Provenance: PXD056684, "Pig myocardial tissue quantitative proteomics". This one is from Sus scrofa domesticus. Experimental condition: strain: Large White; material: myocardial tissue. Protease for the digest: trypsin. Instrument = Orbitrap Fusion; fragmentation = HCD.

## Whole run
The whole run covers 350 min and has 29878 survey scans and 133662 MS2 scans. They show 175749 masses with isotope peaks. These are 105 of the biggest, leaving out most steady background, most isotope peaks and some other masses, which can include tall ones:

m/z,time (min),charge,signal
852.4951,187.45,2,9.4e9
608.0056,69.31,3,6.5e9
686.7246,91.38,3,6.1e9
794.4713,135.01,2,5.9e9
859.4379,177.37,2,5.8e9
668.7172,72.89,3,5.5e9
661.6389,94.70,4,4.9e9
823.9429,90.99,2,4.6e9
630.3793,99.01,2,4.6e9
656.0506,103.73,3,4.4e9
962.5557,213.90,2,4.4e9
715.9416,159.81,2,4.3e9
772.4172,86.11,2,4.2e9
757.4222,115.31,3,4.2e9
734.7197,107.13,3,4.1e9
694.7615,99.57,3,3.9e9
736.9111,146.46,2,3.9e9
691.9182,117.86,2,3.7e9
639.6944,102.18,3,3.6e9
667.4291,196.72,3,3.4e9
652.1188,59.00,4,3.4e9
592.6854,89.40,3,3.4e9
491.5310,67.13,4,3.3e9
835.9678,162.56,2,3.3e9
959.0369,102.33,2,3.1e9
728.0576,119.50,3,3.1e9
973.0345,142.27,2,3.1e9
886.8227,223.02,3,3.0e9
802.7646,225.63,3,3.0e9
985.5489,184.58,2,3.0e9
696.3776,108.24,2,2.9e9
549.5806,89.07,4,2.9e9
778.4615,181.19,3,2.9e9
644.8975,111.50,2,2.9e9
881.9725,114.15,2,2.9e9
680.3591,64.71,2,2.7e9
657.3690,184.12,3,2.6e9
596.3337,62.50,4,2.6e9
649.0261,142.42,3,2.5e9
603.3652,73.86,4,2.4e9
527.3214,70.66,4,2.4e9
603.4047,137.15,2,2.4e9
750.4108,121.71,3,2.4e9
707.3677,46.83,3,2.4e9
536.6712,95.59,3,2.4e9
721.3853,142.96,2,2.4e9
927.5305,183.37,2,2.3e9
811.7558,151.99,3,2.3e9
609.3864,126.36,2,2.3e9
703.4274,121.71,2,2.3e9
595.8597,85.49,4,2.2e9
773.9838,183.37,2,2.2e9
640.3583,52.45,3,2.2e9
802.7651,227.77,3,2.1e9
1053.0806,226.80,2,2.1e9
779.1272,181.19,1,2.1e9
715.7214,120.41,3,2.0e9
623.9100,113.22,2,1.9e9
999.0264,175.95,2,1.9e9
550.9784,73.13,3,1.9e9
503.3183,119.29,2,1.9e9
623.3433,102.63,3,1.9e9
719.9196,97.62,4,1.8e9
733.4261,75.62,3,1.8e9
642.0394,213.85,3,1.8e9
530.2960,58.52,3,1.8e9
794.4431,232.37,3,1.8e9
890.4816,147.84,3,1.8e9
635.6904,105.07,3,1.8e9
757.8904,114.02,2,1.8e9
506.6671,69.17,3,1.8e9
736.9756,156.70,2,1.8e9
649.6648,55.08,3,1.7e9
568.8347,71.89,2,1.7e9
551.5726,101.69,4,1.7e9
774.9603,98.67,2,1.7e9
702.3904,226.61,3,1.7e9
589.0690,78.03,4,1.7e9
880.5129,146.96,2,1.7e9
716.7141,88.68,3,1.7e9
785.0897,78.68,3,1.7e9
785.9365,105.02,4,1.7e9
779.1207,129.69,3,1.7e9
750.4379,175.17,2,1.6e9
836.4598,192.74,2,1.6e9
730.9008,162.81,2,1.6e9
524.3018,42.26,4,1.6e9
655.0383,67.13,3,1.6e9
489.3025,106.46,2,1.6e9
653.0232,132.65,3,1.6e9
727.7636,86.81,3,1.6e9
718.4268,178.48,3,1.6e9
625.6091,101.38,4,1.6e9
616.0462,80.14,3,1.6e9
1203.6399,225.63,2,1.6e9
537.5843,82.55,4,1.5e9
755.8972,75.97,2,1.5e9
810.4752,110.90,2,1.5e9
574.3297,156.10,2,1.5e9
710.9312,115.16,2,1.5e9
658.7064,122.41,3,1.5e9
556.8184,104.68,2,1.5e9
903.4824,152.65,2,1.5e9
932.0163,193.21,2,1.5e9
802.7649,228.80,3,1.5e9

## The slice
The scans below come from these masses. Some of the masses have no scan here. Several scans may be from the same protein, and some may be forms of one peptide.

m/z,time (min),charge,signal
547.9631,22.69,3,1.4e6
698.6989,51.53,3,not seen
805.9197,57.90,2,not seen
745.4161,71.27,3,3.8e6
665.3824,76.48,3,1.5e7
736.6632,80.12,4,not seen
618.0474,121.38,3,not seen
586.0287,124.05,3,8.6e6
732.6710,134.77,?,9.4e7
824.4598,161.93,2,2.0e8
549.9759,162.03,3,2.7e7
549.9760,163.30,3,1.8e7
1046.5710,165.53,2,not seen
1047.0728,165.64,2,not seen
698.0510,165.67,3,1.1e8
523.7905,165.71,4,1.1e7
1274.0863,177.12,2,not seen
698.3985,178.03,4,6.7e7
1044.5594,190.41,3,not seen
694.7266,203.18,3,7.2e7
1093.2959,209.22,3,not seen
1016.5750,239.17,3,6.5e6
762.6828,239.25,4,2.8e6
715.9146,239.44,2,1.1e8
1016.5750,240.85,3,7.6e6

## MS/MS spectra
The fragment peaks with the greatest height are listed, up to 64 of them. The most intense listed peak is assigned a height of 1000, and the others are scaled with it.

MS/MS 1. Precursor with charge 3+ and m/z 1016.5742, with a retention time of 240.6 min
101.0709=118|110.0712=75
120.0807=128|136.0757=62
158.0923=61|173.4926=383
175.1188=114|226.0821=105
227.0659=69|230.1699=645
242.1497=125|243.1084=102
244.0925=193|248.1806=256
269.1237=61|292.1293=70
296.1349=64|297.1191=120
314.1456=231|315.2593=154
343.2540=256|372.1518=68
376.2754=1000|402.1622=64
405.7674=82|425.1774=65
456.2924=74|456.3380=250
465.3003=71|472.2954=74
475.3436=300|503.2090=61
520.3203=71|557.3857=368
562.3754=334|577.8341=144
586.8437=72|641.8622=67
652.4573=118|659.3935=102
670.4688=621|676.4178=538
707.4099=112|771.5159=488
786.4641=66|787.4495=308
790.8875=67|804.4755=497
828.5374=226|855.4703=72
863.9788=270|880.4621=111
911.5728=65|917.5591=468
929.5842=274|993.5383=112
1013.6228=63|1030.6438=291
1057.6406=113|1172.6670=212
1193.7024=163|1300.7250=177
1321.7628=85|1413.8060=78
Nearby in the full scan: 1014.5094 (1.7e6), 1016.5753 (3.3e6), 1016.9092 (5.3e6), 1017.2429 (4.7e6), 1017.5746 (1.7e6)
Call: [+229.1629]-IITITGTQDQIQNAQYLLQNSVK[+229.1629], probability 99%
Source protein: Heterogeneous nuclear ribonucleoprotein K (HNRNPK, A0A8D0RY22)
Explained peaks:
  101.0709 immonium Q
  136.0757 immonium Y
  230.1699 tag ion
  242.1497 internal-QI
  243.1084 internal-QN
  244.0925 internal-QD
  292.1293 internal-QY
  314.1456 internal-QNA
  315.2593 a1+
  343.2540 b1+
  372.1518 internal-QDQ
  376.2754 y1+
  402.1622 internal-GTQD
  456.3380 b2+
  475.3436 y2+
  557.3857 b3+
  562.3754 y3+
  652.4573 b4-H2O+
  659.3935 y4-NH3+
  670.4688 b4+
  676.4178 y4+
  771.5159 b5+
  786.4641 y5-H2O+
  787.4495 y5-NH3+
  804.4755 y5+
  828.5374 b6+
  911.5728 b7-H2O+
  917.5591 y6+
  929.5842 b7+
  1013.6228 y7-NH3+
  1030.6438 y7+
  1057.6406 b8+
  1172.6670 b9+
  1193.7024 y8+
  1300.7250 b10+
  1321.7628 y9+
  1413.8060 b11+

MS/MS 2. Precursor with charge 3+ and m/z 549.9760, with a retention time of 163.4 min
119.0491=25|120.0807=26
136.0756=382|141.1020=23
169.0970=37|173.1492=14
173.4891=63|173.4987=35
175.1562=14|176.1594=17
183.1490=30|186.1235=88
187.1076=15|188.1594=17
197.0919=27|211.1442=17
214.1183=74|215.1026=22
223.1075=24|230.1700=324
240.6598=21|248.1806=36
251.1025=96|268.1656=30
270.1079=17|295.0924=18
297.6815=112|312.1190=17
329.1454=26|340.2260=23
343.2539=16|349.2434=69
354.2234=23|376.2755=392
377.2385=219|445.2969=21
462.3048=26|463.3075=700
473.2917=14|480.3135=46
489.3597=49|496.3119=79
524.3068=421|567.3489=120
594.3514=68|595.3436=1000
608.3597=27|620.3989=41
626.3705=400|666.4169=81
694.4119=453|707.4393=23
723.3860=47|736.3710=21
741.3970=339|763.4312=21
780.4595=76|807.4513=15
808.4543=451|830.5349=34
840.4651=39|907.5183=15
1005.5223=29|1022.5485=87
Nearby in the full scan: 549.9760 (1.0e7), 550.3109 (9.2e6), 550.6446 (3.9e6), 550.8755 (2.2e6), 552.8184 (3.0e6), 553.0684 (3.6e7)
Call: [+229.1629]-FFAVNVDYSK[+229.1629], probability 99%
Source protein: Cytochrome c oxidase subunit NDUFA4 (A0A4X1TPE6)
Explained peaks:
  120.0807 immonium F
  136.0756 immonium Y
  186.1235 internal-VN-CO
  187.1076 internal-VD-CO
  214.1183 internal-VN
  215.1026 internal-VD
  223.1075 internal-YS-CO
  230.1700 tag ion
  251.1025 internal-YS
  329.1454 internal-NVD
  349.2434 a1+
  376.2755 y1+
  377.2385 b1+
  445.2969 y2-H2O+
  463.3075 y2+
  496.3119 a2+
  524.3068 b2+
  567.3489 a3+
  595.3436 b3+
  608.3597 y3-H2O+
  626.3705 y3+
  666.4169 a4+
  694.4119 b4+
  723.3860 y4-H2O+
  741.3970 y4+
  780.4595 a5+
  808.4543 b5+
  840.4651 y5+
  907.5183 b6+
  1005.5223 b7-NH3+
  1022.5485 b7+
Further peaks fit a co-eluting peptide: [+229.1629]-IHNLIPIMLK[+229.1629] (3+, m/z 550.69): b2+ 480.3135, y2+ 489.3597, b3+ 594.3514, y3+ 620.3989, b4+ 707.4393, y5+ 830.5349

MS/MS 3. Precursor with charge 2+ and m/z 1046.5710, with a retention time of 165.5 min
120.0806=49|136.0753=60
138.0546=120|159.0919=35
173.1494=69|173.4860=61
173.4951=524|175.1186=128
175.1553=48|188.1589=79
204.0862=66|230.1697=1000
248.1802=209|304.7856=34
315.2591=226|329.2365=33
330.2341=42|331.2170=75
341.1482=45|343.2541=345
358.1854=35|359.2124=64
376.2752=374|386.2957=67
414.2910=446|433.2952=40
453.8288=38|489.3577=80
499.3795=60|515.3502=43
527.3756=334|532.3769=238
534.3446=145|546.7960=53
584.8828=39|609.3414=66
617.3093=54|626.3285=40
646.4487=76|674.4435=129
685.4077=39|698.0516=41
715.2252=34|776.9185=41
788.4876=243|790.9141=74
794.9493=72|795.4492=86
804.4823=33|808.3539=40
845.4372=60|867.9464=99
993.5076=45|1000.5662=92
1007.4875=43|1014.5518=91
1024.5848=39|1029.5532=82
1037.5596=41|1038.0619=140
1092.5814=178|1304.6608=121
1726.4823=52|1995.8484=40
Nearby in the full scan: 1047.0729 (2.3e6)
Call: [+229.1629]-LALFNPDVC[+57.0215]WDRK[+229.1629], probability 99%
Source protein: Cytochrome c oxidase subunit NDUFA4 (A0A4X1TPE6)
Explained peaks:
  120.0806 immonium F
  159.0919 immonium W
  230.1697 tag ion
  315.2591 a1+
  343.2541 b1+
  376.2752 y1+
  386.2957 a2+
  414.2910 b2+
  499.3795 a3+
  515.3502 y2-NH3+
  527.3756 b3+
  532.3769 y2+
  546.7960 y6++
  646.4487 a4+
  674.4435 b4+
  788.4876 b5+
  993.5076 y5+
  1000.5662 b7+
  1037.5596 prec-H2O++
  1038.0619 prec-NH3++
  1092.5814 y6+
  1304.6608 y8+

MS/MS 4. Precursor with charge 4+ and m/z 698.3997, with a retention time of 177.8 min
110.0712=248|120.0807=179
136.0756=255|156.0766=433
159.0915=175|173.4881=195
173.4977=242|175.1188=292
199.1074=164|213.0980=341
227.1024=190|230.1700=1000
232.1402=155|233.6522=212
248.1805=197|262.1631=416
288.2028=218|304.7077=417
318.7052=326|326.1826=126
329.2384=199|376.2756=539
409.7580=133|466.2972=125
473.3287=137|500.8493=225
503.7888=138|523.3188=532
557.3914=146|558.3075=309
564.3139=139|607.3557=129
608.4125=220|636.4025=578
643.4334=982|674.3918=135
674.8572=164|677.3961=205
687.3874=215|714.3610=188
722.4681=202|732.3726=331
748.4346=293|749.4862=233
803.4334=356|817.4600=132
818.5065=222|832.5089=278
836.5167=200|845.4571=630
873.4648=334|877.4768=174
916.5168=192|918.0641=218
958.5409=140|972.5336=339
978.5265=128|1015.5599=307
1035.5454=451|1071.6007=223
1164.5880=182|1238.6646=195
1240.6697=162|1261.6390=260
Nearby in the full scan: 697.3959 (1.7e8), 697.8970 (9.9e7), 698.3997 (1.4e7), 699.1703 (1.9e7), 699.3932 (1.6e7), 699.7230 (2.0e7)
Call: no peptide assigned

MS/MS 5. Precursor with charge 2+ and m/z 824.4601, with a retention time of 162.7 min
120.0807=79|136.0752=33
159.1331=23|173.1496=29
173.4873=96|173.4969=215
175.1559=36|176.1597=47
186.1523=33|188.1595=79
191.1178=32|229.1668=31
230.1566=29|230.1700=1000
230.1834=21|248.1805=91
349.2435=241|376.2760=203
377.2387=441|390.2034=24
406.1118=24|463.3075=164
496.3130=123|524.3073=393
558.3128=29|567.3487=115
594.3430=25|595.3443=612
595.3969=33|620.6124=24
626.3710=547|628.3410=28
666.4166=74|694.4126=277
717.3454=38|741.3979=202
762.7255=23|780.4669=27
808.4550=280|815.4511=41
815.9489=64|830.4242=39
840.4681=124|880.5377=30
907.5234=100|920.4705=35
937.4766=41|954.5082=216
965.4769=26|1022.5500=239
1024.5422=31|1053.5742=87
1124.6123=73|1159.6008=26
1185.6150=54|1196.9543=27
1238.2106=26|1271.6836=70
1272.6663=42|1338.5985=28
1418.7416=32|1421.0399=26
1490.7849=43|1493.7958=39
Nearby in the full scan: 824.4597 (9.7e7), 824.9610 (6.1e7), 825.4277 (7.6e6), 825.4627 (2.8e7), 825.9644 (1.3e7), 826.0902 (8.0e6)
Same neutral mass as scan 2, at another charge. Shared peaks include scan 2's b5+, b6+, b7+, y1+, y2+, y3+, y4+ and y5+.
Call: [+229.1629]-FFAVNVDYSK[+229.1629], probability 99%
Source protein: Cytochrome c oxidase subunit NDUFA4 (A0A4X1TPE6)
Explained peaks:
  120.0807 immonium F
  136.0752 immonium Y
  230.1700 tag ion
  349.2435 a1+
  376.2760 y1+
  377.2387 b1+
  463.3075 y2+
  496.3130 a2+
  524.3073 b2+
  567.3487 a3+
  595.3443 b3+
  626.3710 y3+
  666.4166 a4+
  694.4126 b4+
  741.3979 y4+
  808.4550 b5+
  815.4511 prec-H2O++
  815.9489 prec-NH3++
  840.4681 y5+
  907.5234 b6+
  937.4766 y6-NH3+
  954.5082 y6+
  1022.5500 b7+
  1053.5742 y7+
  1124.6123 y8+
  1185.6150 b8+
  1271.6836 y9+

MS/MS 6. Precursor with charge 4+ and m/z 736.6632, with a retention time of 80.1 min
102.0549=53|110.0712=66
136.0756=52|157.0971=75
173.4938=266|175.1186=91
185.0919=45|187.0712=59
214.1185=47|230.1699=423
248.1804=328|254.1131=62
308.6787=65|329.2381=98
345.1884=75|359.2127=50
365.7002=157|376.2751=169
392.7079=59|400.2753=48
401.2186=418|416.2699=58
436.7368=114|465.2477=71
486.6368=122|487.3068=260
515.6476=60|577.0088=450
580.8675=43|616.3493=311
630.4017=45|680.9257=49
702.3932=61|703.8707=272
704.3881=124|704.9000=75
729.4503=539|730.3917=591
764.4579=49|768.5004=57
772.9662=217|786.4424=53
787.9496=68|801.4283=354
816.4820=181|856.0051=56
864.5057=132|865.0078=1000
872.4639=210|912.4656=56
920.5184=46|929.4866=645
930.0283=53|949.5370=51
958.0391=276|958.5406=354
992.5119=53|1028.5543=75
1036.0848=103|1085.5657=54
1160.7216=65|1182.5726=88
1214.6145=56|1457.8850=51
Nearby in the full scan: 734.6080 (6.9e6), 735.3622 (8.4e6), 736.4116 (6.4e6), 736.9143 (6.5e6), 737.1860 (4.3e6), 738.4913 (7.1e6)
Call: [+229.1629]-DIGTNAEITYLIRSGNEQGK[+229.1629]FR as its M+3 isotope, probability 80%
Source protein: Protocadherin Fat 3 (A0A8D1YYY7), if the peptide is right
Explained peaks:
  102.0549 immonium E
  136.0756 immonium Y
  175.1186 y1+
  230.1699 tag ion
  487.3068 a3+
  616.3493 b4+
  702.3932 a5+
  704.3881 y10++
  730.3917 b5+
  801.4283 b6+
  912.4656 b7-H2O+

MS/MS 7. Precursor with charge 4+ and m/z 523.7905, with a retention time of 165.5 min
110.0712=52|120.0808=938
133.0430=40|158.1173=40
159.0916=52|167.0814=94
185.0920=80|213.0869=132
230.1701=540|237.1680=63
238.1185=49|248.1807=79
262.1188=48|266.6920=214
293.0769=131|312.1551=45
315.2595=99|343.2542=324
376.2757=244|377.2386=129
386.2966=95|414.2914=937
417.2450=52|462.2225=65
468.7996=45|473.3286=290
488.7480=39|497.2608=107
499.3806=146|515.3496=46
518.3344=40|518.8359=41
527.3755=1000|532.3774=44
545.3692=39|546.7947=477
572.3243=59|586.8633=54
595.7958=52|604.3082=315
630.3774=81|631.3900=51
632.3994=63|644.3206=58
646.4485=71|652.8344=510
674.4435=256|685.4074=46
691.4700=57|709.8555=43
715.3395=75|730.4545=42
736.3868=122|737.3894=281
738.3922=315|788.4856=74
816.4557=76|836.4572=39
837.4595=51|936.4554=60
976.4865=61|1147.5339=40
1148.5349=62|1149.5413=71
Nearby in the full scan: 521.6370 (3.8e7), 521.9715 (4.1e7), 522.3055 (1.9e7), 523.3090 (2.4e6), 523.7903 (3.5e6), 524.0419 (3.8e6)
Same neutral mass as scan 3, at another charge and at about the same time. Shared peaks include that scan's b1+, b2+, b3+, b4+, b5+, y1+, y2+ and y6++.
Call: [+229.1629]-LALFNPDVC[+57.0215]WDRK[+229.1629], probability 99%
Source protein: Cytochrome c oxidase subunit NDUFA4 (A0A4X1TPE6)
Explained peaks:
  120.0808 immonium F
  133.0430 immonium C(cam)
  159.0916 immonium W
  185.0920 internal-PD-CO
  213.0869 internal-PD
  230.1701 tag ion
  262.1188 internal-FN
  266.6920 y2++
  312.1551 internal-PDV
  315.2595 a1+
  343.2542 b1+
  376.2757 y1+
  386.2966 a2+
  414.2914 b2+
  417.2450 y4++
  488.7480 y5-NH3++
  497.2608 y5++
  499.3806 a3+
  515.3496 y2-NH3+
  527.3755 b3+
  532.3774 y2+
  546.7947 y6++
  595.7958 y7-NH3++
  604.3082 y7++
  630.3774 y3-NH3+
  644.3206 y8-NH3++
  646.4485 a4+
  652.8344 y8++
  674.4435 b4+
  709.8555 y9++
  788.4856 b5+
  816.4557 y4-NH3+
  976.4865 y5-NH3+

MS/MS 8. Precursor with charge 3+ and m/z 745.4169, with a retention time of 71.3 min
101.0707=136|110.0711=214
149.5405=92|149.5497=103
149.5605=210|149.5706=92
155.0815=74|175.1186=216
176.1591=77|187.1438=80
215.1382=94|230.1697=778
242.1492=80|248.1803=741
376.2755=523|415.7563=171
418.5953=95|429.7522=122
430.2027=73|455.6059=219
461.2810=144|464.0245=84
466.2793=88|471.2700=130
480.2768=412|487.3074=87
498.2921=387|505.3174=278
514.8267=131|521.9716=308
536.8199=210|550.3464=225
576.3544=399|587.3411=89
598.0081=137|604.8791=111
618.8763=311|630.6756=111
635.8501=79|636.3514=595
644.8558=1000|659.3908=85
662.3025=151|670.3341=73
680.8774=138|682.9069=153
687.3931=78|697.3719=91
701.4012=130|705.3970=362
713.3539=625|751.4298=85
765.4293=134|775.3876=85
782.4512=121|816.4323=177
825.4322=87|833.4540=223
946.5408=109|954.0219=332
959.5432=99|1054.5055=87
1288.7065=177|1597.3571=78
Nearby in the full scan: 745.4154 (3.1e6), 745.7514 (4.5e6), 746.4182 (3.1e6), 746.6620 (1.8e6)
Call: [+229.1629]-RSTQGVTLTDLQEAEK[+229.1629], probability 99%
Source protein: Protein phosphatase 1 regulatory subunit (A0A8D1TSZ1)
Explained peaks:
  101.0707 immonium Q
  187.1438 internal-TL-CO
  215.1382 internal-TL
  230.1697 tag ion
  242.1492 internal-LQ
  376.2755 y1+
  429.7522 b6++
  471.2700 b7-H2O++
  480.2768 b7++
  487.3074 y2-H2O+
  505.3174 y2+
  536.8199 b8++
  576.3544 y3+
  587.3411 b9++
  635.8501 b10-H2O++
  644.8558 b10++
  687.3931 y4-H2O+
  701.4012 b11++
  705.3970 y4+
  765.4293 b12++
  816.4323 y5-NH3+
  833.4540 y5+
  946.5408 y6+
  959.5432 b7+
  1288.7065 b10+

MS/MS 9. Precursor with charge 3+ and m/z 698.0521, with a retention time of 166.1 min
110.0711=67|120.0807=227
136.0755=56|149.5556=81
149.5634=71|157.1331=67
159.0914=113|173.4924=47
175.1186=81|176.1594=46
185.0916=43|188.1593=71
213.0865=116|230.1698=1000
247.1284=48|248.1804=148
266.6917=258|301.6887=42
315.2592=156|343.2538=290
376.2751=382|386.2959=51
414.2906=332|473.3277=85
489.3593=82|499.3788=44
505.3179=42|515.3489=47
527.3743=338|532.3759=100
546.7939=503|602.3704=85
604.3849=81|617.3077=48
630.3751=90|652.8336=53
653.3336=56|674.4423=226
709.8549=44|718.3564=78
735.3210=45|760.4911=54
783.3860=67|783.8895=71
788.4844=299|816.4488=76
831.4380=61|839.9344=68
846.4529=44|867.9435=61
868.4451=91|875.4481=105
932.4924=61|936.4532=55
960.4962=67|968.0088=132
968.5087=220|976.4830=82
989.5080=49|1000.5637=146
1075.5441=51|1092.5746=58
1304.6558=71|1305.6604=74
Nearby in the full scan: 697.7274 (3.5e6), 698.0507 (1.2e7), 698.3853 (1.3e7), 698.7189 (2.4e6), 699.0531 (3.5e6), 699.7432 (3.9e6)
The same neutral mass as scan 7, at another charge. The peaks in common include that scan's b4+, b5+, y1+, y2+, y2++, y6++, y8++ and y9++.
Call: [+229.1629]-LALFNPDVC[+57.0215]WDRK[+229.1629], probability 99%
Source protein: Cytochrome c oxidase subunit NDUFA4 (A0A4X1TPE6)
Explained peaks:
  120.0807 immonium F
  159.0914 immonium W
  185.0916 internal-PD-CO
  213.0865 internal-PD
  230.1698 tag ion
  266.6917 y2++
  315.2592 a1+
  343.2538 b1+
  376.2751 y1+
  386.2959 a2+
  414.2906 b2+
  499.3788 a3+
  515.3489 y2-NH3+
  527.3743 b3+
  532.3759 y2+
  546.7939 y6++
  630.3751 y3-NH3+
  652.8336 y8++
  653.3336 y8++ isotope
  674.4423 b4+
  709.8549 y9++
  760.4911 a5+
  783.3860 y10++
  783.8895 y10++ isotope
  788.4844 b5+
  816.4488 y4-NH3+
  839.9344 y11++
  875.4481 y12++
  976.4830 y5-NH3+
  1000.5637 b7+
  1075.5441 y6-NH3+
  1092.5746 y6+
  1304.6558 y8+
  1305.6604 y8+ isotope

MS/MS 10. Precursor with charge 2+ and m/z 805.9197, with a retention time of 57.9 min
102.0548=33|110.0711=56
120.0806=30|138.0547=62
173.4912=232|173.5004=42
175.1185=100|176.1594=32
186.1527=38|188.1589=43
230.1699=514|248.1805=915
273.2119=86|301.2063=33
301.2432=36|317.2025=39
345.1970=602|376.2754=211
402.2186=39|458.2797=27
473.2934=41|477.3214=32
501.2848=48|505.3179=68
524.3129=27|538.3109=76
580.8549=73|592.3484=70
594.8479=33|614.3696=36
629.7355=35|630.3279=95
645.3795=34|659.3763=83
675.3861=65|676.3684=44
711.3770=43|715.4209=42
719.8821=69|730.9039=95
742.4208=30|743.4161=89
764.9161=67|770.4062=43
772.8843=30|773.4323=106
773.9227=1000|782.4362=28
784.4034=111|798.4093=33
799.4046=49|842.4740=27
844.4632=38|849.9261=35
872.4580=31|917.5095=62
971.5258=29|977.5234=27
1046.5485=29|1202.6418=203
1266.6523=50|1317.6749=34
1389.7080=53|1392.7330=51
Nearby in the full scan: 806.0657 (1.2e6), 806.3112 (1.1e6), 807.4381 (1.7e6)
Call: no reliable match

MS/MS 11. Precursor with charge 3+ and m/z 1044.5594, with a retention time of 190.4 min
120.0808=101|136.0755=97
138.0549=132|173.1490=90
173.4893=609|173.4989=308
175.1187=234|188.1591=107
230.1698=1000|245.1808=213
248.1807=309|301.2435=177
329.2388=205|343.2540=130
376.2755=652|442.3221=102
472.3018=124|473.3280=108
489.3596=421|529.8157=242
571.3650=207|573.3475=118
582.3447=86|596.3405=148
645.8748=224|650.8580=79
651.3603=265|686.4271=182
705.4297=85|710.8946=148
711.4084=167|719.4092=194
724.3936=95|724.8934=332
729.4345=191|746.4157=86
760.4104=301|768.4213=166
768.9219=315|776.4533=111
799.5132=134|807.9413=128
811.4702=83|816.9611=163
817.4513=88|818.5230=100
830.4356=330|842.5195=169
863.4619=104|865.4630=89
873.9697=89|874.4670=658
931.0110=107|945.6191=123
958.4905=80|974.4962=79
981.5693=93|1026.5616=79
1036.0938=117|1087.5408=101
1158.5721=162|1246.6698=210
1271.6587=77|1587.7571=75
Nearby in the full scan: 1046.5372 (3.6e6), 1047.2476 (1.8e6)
Call: [+229.1629]-VK[+229.1629]FDDGAVFLAAC[+57.0215]SSGDTDEVLK[+229.1629], probability 90%
Source protein: Protein phosphatase 1 regulatory subunit (A0A8D1TSZ1)
Explained peaks:
  120.0808 immonium F
  230.1698 tag ion
  245.1808 y2++
  301.2435 a1+
  329.2388 b1+
  376.2755 y1+
  489.3596 y2+
  596.3405 b7++
  645.8748 b8++
  710.8946 b9-NH3++
  719.4092 b9++
  811.4702 b11++

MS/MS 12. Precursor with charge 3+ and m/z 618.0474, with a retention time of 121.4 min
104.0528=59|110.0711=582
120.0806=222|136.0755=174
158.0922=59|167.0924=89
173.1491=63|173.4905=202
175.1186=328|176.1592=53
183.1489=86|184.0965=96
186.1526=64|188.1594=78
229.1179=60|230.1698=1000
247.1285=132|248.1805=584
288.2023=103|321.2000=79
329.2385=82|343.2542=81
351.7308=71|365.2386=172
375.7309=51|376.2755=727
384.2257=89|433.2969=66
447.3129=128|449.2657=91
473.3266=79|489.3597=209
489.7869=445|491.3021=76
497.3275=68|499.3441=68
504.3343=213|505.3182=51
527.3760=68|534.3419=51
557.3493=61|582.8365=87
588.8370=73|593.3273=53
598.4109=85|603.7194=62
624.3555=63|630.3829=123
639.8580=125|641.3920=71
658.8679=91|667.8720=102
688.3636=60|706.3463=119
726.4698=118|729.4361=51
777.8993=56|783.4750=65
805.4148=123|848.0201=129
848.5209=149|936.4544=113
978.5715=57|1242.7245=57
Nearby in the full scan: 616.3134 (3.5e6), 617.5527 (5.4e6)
Call: [+229.1629]-GPIIPEK[+229.1629]IEELR, probability 90%
Source protein: Neurobeachin like 1 (A0A8D1GDY9)
Explained peaks:
  158.0922 y1-NH3+
  175.1186 y1+
  230.1698 tag ion
  288.2023 y2+
  497.3275 b3+
  783.4750 y11++
  1242.7245 y8+

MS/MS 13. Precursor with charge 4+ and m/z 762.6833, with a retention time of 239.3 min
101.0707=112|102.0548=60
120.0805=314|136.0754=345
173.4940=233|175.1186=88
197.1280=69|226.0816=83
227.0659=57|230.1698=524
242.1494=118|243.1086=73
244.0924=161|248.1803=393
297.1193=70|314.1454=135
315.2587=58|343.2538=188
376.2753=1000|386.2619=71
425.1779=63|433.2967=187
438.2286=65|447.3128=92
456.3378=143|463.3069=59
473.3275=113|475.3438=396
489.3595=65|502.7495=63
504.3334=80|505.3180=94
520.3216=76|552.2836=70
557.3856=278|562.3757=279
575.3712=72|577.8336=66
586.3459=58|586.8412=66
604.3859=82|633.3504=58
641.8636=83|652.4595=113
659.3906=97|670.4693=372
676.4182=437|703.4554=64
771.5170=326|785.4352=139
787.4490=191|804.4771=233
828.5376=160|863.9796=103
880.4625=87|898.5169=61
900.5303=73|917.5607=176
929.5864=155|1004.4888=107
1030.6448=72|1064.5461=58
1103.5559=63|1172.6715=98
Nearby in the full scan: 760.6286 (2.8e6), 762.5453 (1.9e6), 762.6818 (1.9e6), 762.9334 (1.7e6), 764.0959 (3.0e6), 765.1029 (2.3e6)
Same neutral mass as scan 1, in a different charge state. Shared peaks include scan 1's b9+, y1+, y2+, y3+, y4+, y5+, y6+ and y7+.
Call: [+229.1629]-IITITGTQDQIQNAQYLLQNSVK[+229.1629], probability 99%
Source protein: Heterogeneous nuclear ribonucleoprotein K (HNRNPK, A0A8D0RY22)
Explained peaks:
  101.0707 immonium Q
  136.0754 immonium Y
  230.1698 tag ion
  242.1494 internal-QI
  243.1086 internal-QN
  244.0924 internal-QD
  314.1454 internal-QNA
  315.2587 a1+
  343.2538 b1+
  376.2753 y1+
  456.3378 b2+
  475.3438 y2+
  557.3856 b3+
  562.3757 y3+
  652.4595 b4-H2O+
  659.3906 y4-NH3+
  670.4693 b4+
  676.4182 y4+
  771.5170 b5+
  787.4490 y5-NH3+
  804.4771 y5+
  828.5376 b6+
  900.5303 y6-NH3+
  917.5607 y6+
  929.5864 b7+
  1030.6448 y7+
  1172.6715 b9+

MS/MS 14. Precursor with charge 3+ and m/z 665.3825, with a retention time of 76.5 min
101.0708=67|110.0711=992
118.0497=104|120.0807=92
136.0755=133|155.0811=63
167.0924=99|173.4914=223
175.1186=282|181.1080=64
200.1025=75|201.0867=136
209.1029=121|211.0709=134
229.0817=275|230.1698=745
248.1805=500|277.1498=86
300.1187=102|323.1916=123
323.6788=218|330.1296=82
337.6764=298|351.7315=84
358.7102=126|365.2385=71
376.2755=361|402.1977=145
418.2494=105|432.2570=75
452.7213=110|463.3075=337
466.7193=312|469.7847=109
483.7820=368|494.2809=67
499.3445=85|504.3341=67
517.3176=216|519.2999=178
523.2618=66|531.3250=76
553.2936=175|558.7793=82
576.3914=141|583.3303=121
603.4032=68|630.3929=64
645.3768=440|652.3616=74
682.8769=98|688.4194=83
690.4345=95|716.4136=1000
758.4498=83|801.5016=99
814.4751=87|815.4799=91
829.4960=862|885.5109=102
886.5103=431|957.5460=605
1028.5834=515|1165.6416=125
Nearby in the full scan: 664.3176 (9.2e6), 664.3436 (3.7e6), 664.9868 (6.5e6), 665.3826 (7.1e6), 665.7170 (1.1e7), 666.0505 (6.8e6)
Call: [+229.1629]-STVQALHAAGAQVVAVSR, probability 99%
Source protein: L-xylulose reductase (A0A8D1S7P3)
Explained peaks:
  101.0708 immonium Q
  110.0711 immonium H
  175.1186 y1+
  181.1080 internal-HA-CO
  200.1025 internal-QA
  209.1029 internal-HA
  230.1698 tag ion
  418.2494 b2+
  432.2570 y4+
  483.7820 b7++
  517.3176 b3+
  519.2999 b8++
  531.3250 y5+
  583.3303 b10++
  630.3929 y6+
  645.3768 b4+
  682.8769 b12++
  688.4194 a5+
  716.4136 b5+
  758.4498 y7+
  801.5016 a6+
  829.4960 b6+
  886.5103 y9+
  957.5460 y10+
  1028.5834 y11+
  1165.6416 b10+

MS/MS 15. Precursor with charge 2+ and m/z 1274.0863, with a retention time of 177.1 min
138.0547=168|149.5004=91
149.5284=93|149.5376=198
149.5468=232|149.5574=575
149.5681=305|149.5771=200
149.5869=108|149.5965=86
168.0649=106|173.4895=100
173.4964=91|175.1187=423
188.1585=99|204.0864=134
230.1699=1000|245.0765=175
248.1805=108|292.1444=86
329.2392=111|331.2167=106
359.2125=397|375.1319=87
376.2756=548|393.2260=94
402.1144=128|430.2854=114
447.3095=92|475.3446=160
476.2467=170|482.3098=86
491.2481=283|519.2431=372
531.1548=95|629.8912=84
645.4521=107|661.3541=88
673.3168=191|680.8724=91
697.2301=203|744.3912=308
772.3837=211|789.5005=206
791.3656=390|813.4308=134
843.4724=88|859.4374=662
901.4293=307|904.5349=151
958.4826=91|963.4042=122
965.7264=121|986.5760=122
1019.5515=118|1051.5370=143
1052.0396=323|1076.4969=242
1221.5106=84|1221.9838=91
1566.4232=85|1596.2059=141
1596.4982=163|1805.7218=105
Call: [+229.1629]-EC[+57.0215]PGVEPVC[+57.0215]VDLGDWEATER, probability 99%
Source protein: L-xylulose reductase (A0A8D1S7P3)
Explained peaks:
  175.1187 y1+
  230.1699 tag ion
  331.2167 a1+
  359.2125 b1+
  375.1319 internal-C[+57.0215]VD
  476.2467 y4+
  491.2481 a2+
  519.2431 b2+
  673.3168 b4+
  744.3912 a5+
  772.3837 b5+
  791.3656 y6+
  901.4293 b6+
  963.4042 y8+
  1076.4969 y9+

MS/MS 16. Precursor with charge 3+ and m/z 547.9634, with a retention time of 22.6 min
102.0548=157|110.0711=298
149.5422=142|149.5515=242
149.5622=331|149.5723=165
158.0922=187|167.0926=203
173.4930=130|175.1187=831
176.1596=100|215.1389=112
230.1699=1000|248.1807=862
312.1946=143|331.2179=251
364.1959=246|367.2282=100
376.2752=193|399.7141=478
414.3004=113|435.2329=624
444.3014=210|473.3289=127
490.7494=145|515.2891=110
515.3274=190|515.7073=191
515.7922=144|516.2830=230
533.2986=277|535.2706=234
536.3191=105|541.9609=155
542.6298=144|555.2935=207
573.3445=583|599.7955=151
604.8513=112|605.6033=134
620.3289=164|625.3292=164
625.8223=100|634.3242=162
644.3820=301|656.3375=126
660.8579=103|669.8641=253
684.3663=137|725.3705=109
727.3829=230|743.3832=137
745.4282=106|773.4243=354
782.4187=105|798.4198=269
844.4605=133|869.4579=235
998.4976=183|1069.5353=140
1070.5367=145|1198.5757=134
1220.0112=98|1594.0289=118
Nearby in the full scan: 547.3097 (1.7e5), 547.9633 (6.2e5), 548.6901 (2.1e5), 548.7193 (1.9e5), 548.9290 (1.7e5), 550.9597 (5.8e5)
Call: [+229.1629]-TLQSNGIIM[+15.9949]YTR, probability 90%
Source protein: Protocadherin Fat 3 (A0A8D1YYY7)
Explained peaks:
  158.0922 y1-NH3+
  175.1187 y1+
  230.1699 tag ion
  331.2179 b1+
  435.2329 y7++
  444.3014 b2+
  541.9609 prec-H2O+++
  599.7955 y10++
  656.3375 y11++
  773.4243 b5+
  869.4579 y7+
  1070.5367 y9+
  1198.5757 y10+

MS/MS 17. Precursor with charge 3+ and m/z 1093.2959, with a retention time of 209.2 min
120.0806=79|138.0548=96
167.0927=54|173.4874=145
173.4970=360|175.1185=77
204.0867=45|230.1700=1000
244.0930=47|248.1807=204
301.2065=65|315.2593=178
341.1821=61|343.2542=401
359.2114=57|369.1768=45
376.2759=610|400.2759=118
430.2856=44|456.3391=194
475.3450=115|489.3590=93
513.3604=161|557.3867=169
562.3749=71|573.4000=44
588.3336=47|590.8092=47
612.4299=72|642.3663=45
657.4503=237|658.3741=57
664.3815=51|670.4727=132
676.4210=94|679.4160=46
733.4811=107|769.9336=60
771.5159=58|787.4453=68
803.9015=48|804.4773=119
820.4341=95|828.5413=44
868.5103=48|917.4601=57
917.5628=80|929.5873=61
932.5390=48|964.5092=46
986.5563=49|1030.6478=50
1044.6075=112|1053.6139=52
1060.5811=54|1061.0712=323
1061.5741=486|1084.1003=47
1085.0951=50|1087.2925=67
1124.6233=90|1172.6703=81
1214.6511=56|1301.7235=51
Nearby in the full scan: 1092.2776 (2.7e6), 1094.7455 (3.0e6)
Call: no peptide assigned

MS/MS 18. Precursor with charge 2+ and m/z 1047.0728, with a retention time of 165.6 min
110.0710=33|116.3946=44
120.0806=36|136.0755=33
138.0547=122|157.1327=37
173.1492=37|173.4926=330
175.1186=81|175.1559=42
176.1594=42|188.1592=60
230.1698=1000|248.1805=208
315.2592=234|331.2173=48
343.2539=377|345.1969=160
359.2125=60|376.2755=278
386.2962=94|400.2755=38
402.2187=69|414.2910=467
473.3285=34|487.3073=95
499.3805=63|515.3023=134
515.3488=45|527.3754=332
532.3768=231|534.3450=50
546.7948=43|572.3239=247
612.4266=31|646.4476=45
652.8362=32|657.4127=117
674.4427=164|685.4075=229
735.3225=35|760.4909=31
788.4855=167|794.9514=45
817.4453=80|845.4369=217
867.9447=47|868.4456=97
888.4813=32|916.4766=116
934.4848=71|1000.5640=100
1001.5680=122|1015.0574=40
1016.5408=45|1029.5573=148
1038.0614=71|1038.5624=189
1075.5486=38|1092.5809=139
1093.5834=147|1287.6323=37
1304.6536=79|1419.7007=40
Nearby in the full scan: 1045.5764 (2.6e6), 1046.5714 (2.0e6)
Call: [+229.1629]-LALFNPDVC[+57.0215]WDRK[+229.1629] as its M+1 isotope, probability 99%
Source protein: Cytochrome c oxidase subunit NDUFA4 (A0A4X1TPE6)
Explained peaks:
  120.0806 immonium F
  230.1698 tag ion
  315.2592 a1+
  343.2539 b1+
  376.2755 y1+
  386.2962 a2+
  414.2910 b2+
  499.3805 a3+
  515.3488 y2-NH3+
  527.3754 b3+
  532.3768 y2+
  546.7948 y6++
  646.4476 a4+
  652.8362 y8++
  674.4427 b4+
  760.4909 a5+
  788.4855 b5+
  1000.5640 b7+
  1001.5680 b7+ isotope
  1038.0614 prec-NH3++
  1038.5624 prec-NH3++ isotope
  1075.5486 y6-NH3+
  1092.5809 y6+
  1093.5834 y6+ isotope
  1287.6323 y8-NH3+
  1304.6536 y8+

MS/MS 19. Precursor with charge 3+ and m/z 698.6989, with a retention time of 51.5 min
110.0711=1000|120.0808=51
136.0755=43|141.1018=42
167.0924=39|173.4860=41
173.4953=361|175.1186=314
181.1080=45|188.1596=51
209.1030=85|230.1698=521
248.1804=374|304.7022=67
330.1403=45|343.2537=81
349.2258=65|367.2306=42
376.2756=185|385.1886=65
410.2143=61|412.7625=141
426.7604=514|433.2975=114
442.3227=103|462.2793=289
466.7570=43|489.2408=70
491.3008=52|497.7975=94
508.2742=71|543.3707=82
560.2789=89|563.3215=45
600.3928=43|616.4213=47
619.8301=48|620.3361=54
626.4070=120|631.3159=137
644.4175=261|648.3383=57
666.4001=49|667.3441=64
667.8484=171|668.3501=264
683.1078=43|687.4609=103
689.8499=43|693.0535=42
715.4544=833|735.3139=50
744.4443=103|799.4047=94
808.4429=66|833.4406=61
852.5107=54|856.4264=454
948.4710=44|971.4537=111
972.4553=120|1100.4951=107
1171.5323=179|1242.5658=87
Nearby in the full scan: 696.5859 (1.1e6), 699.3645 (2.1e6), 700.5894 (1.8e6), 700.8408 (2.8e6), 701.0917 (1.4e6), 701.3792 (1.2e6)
Call: [+229.1629]-LVTTAHAAEDGPAAAAAGDR, probability 99%
Source protein: Sad1 and UNC84 domain containing 1 (SUN1, A0A8D1PZ32)
Explained peaks:
  110.0711 immonium H
  175.1186 y1+
  181.1080 internal-AH-CO
  209.1030 internal-AH
  230.1698 tag ion
  330.1403 y3-NH3+
  343.2537 b1+
  426.7604 b6++
  442.3227 b2+
  462.2793 b7++
  489.2408 y5+
  497.7975 b8++
  543.3707 b3+
  560.2789 y6+
  616.4213 a4+
  619.8301 b10++
  620.3361 b10++ isotope
  626.4070 b4-H2O+
  631.3159 y7+
  644.4175 b4+
  648.3383 b11++
  687.4609 a5+
  715.4544 b5+
  799.4047 y9+
  852.5107 b6+
  856.4264 y10+
  971.4537 y11+
  972.4553 y11+ isotope
  1100.4951 y12+
  1171.5323 y13+
  1242.5658 y14+

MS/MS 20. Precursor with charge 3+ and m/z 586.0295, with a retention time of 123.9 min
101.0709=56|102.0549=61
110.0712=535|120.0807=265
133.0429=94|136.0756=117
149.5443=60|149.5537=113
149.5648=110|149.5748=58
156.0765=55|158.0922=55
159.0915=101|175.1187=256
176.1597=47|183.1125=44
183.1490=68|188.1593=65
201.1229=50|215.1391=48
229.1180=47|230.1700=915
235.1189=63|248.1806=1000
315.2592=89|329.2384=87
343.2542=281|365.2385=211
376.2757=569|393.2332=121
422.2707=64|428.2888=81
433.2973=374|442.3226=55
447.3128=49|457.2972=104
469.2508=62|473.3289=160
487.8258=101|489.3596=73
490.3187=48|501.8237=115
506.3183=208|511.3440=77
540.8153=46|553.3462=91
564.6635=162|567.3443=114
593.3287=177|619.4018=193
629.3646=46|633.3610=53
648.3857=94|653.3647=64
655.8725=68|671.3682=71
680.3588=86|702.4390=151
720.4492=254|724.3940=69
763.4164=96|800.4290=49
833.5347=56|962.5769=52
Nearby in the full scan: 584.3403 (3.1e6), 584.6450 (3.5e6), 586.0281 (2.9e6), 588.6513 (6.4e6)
Call: unknown
A peptide near this m/z would explain some peaks: [+229.1629]-YILTLENSC[+57.0215]GK[+229.1629] (3+, m/z 586.00): y1+ 376.2757, y2+ 433.2973, b2+ 506.3183, y3+ 593.3287, b3+ 619.4018, y4+ 680.3588, b4+ 720.4492, b5+ 833.5347, b6+ 962.5769

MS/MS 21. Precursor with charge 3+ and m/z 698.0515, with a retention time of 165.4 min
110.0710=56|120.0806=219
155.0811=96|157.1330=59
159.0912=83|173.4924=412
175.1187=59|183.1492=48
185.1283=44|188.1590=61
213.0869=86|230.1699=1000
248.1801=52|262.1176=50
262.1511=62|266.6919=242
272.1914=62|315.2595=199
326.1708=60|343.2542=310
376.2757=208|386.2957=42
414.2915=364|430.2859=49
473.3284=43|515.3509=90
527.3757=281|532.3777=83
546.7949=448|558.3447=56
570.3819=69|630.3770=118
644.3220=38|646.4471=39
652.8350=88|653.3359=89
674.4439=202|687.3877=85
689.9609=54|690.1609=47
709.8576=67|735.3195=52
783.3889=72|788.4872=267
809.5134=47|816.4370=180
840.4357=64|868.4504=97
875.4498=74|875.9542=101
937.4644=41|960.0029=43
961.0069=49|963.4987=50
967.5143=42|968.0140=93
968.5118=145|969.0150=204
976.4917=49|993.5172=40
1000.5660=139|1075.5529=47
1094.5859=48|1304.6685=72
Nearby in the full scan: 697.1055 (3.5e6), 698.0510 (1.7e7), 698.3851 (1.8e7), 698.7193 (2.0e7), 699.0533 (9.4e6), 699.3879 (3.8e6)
Same neutral mass as scan 7, at another charge and at about the same time. The peaks in common include scan 7's b4+, b5+, y1+, y2+, y2++, y6++, y8++ and y9++.
Call: [+229.1629]-LALFNPDVC[+57.0215]WDRK[+229.1629], probability 99%
Source protein: Cytochrome c oxidase subunit NDUFA4 (A0A4X1TPE6)
Explained peaks:
  120.0806 immonium F
  157.1330 internal-AL-CO
  159.0912 immonium W
  185.1283 internal-AL
  213.0869 internal-PD
  230.1699 tag ion
  262.1176 internal-FN
  266.6919 y2++
  315.2595 a1+
  343.2542 b1+
  376.2757 y1+
  386.2957 a2+
  414.2915 b2+
  515.3509 y2-NH3+
  527.3757 b3+
  532.3777 y2+
  546.7949 y6++
  630.3770 y3-NH3+
  644.3220 y8-NH3++
  646.4471 a4+
  652.8350 y8++
  653.3359 y8++ isotope
  674.4439 b4+
  709.8576 y9++
  783.3889 y10++
  788.4872 b5+
  875.4498 y12++
  875.9542 y12++ isotope
  976.4917 y5-NH3+
  993.5172 y5+
  1000.5660 b7+
  1075.5529 y6-NH3+
  1304.6685 y8+

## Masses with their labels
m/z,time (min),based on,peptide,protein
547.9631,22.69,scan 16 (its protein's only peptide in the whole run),[+229.1629]-TLQSNGIIM[+15.9949]YTR,Protocadherin Fat 3 (A0A8D1YYY7) (rests on one peptide)
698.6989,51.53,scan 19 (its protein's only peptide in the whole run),[+229.1629]-LVTTAHAAEDGPAAAAAGDR,SUN1 (rests on one peptide)
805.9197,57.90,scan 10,not assigned,-
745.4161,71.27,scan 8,[+229.1629]-RSTQGVTLTDLQEAEK[+229.1629],Protein phosphatase 1 regulatory subunit (A0A8D1TSZ1)
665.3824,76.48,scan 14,[+229.1629]-STVQALHAAGAQVVAVSR,L-xylulose reductase (A0A8D1S7P3)
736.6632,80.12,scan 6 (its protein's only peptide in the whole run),[+229.1629]-DIGTNAEITYLIRSGNEQGK[+229.1629]FR as its M+3 isotope (uncertain),"Protocadherin Fat 3 (A0A8D1YYY7), if the peptide is right (rests on one peptide)"
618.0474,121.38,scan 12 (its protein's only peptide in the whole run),[+229.1629]-GPIIPEK[+229.1629]IEELR,Neurobeachin like 1 (A0A8D1GDY9) (rests on one peptide)
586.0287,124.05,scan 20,not assigned,-
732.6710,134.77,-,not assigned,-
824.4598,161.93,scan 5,[+229.1629]-FFAVNVDYSK[+229.1629],Cytochrome c oxidase subunit NDUFA4 (A0A4X1TPE6)
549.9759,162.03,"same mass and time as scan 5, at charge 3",[+229.1629]-FFAVNVDYSK[+229.1629],Cytochrome c oxidase subunit NDUFA4 (A0A4X1TPE6)
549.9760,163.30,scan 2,[+229.1629]-FFAVNVDYSK[+229.1629],Cytochrome c oxidase subunit NDUFA4 (A0A4X1TPE6)
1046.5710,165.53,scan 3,[+229.1629]-LALFNPDVC[+57.0215]WDRK[+229.1629],Cytochrome c oxidase subunit NDUFA4 (A0A4X1TPE6)
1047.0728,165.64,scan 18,[+229.1629]-LALFNPDVC[+57.0215]WDRK[+229.1629] as its M+1 isotope,Cytochrome c oxidase subunit NDUFA4 (A0A4X1TPE6)
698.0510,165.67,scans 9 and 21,[+229.1629]-LALFNPDVC[+57.0215]WDRK[+229.1629],Cytochrome c oxidase subunit NDUFA4 (A0A4X1TPE6)
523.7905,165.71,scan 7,[+229.1629]-LALFNPDVC[+57.0215]WDRK[+229.1629],Cytochrome c oxidase subunit NDUFA4 (A0A4X1TPE6)
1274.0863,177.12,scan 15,[+229.1629]-EC[+57.0215]PGVEPVC[+57.0215]VDLGDWEATER,L-xylulose reductase (A0A8D1S7P3)
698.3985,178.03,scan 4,not assigned,-
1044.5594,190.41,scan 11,[+229.1629]-VK[+229.1629]FDDGAVFLAAC[+57.0215]SSGDTDEVLK[+229.1629],Protein phosphatase 1 regulatory subunit (A0A8D1TSZ1)
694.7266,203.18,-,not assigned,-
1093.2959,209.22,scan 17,not assigned,-
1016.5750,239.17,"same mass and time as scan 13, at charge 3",[+229.1629]-IITITGTQDQIQNAQYLLQNSVK[+229.1629],HNRNPK
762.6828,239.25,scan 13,[+229.1629]-IITITGTQDQIQNAQYLLQNSVK[+229.1629],HNRNPK
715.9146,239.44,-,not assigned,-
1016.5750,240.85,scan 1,[+229.1629]-IITITGTQDQIQNAQYLLQNSVK[+229.1629],HNRNPK

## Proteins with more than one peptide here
- Scans 2, 3, 5, 7, 9, 18 and 21: 2 peptides of Cytochrome c oxidase subunit NDUFA4 (A0A4X1TPE6). These scans cover residues 91-103 and 120-129 of its 137 residues.
- Scans 8 and 11: 2 peptides of Protein phosphatase 1 regulatory subunit (A0A8D1TSZ1). These scans cover residues 36-58 and 733-748 of its 1085 residues.
- Scans 14 and 15: 2 peptides of L-xylulose reductase (A0A8D1S7P3). These scans cover residues 22-39 and 50-69 of its 281 residues.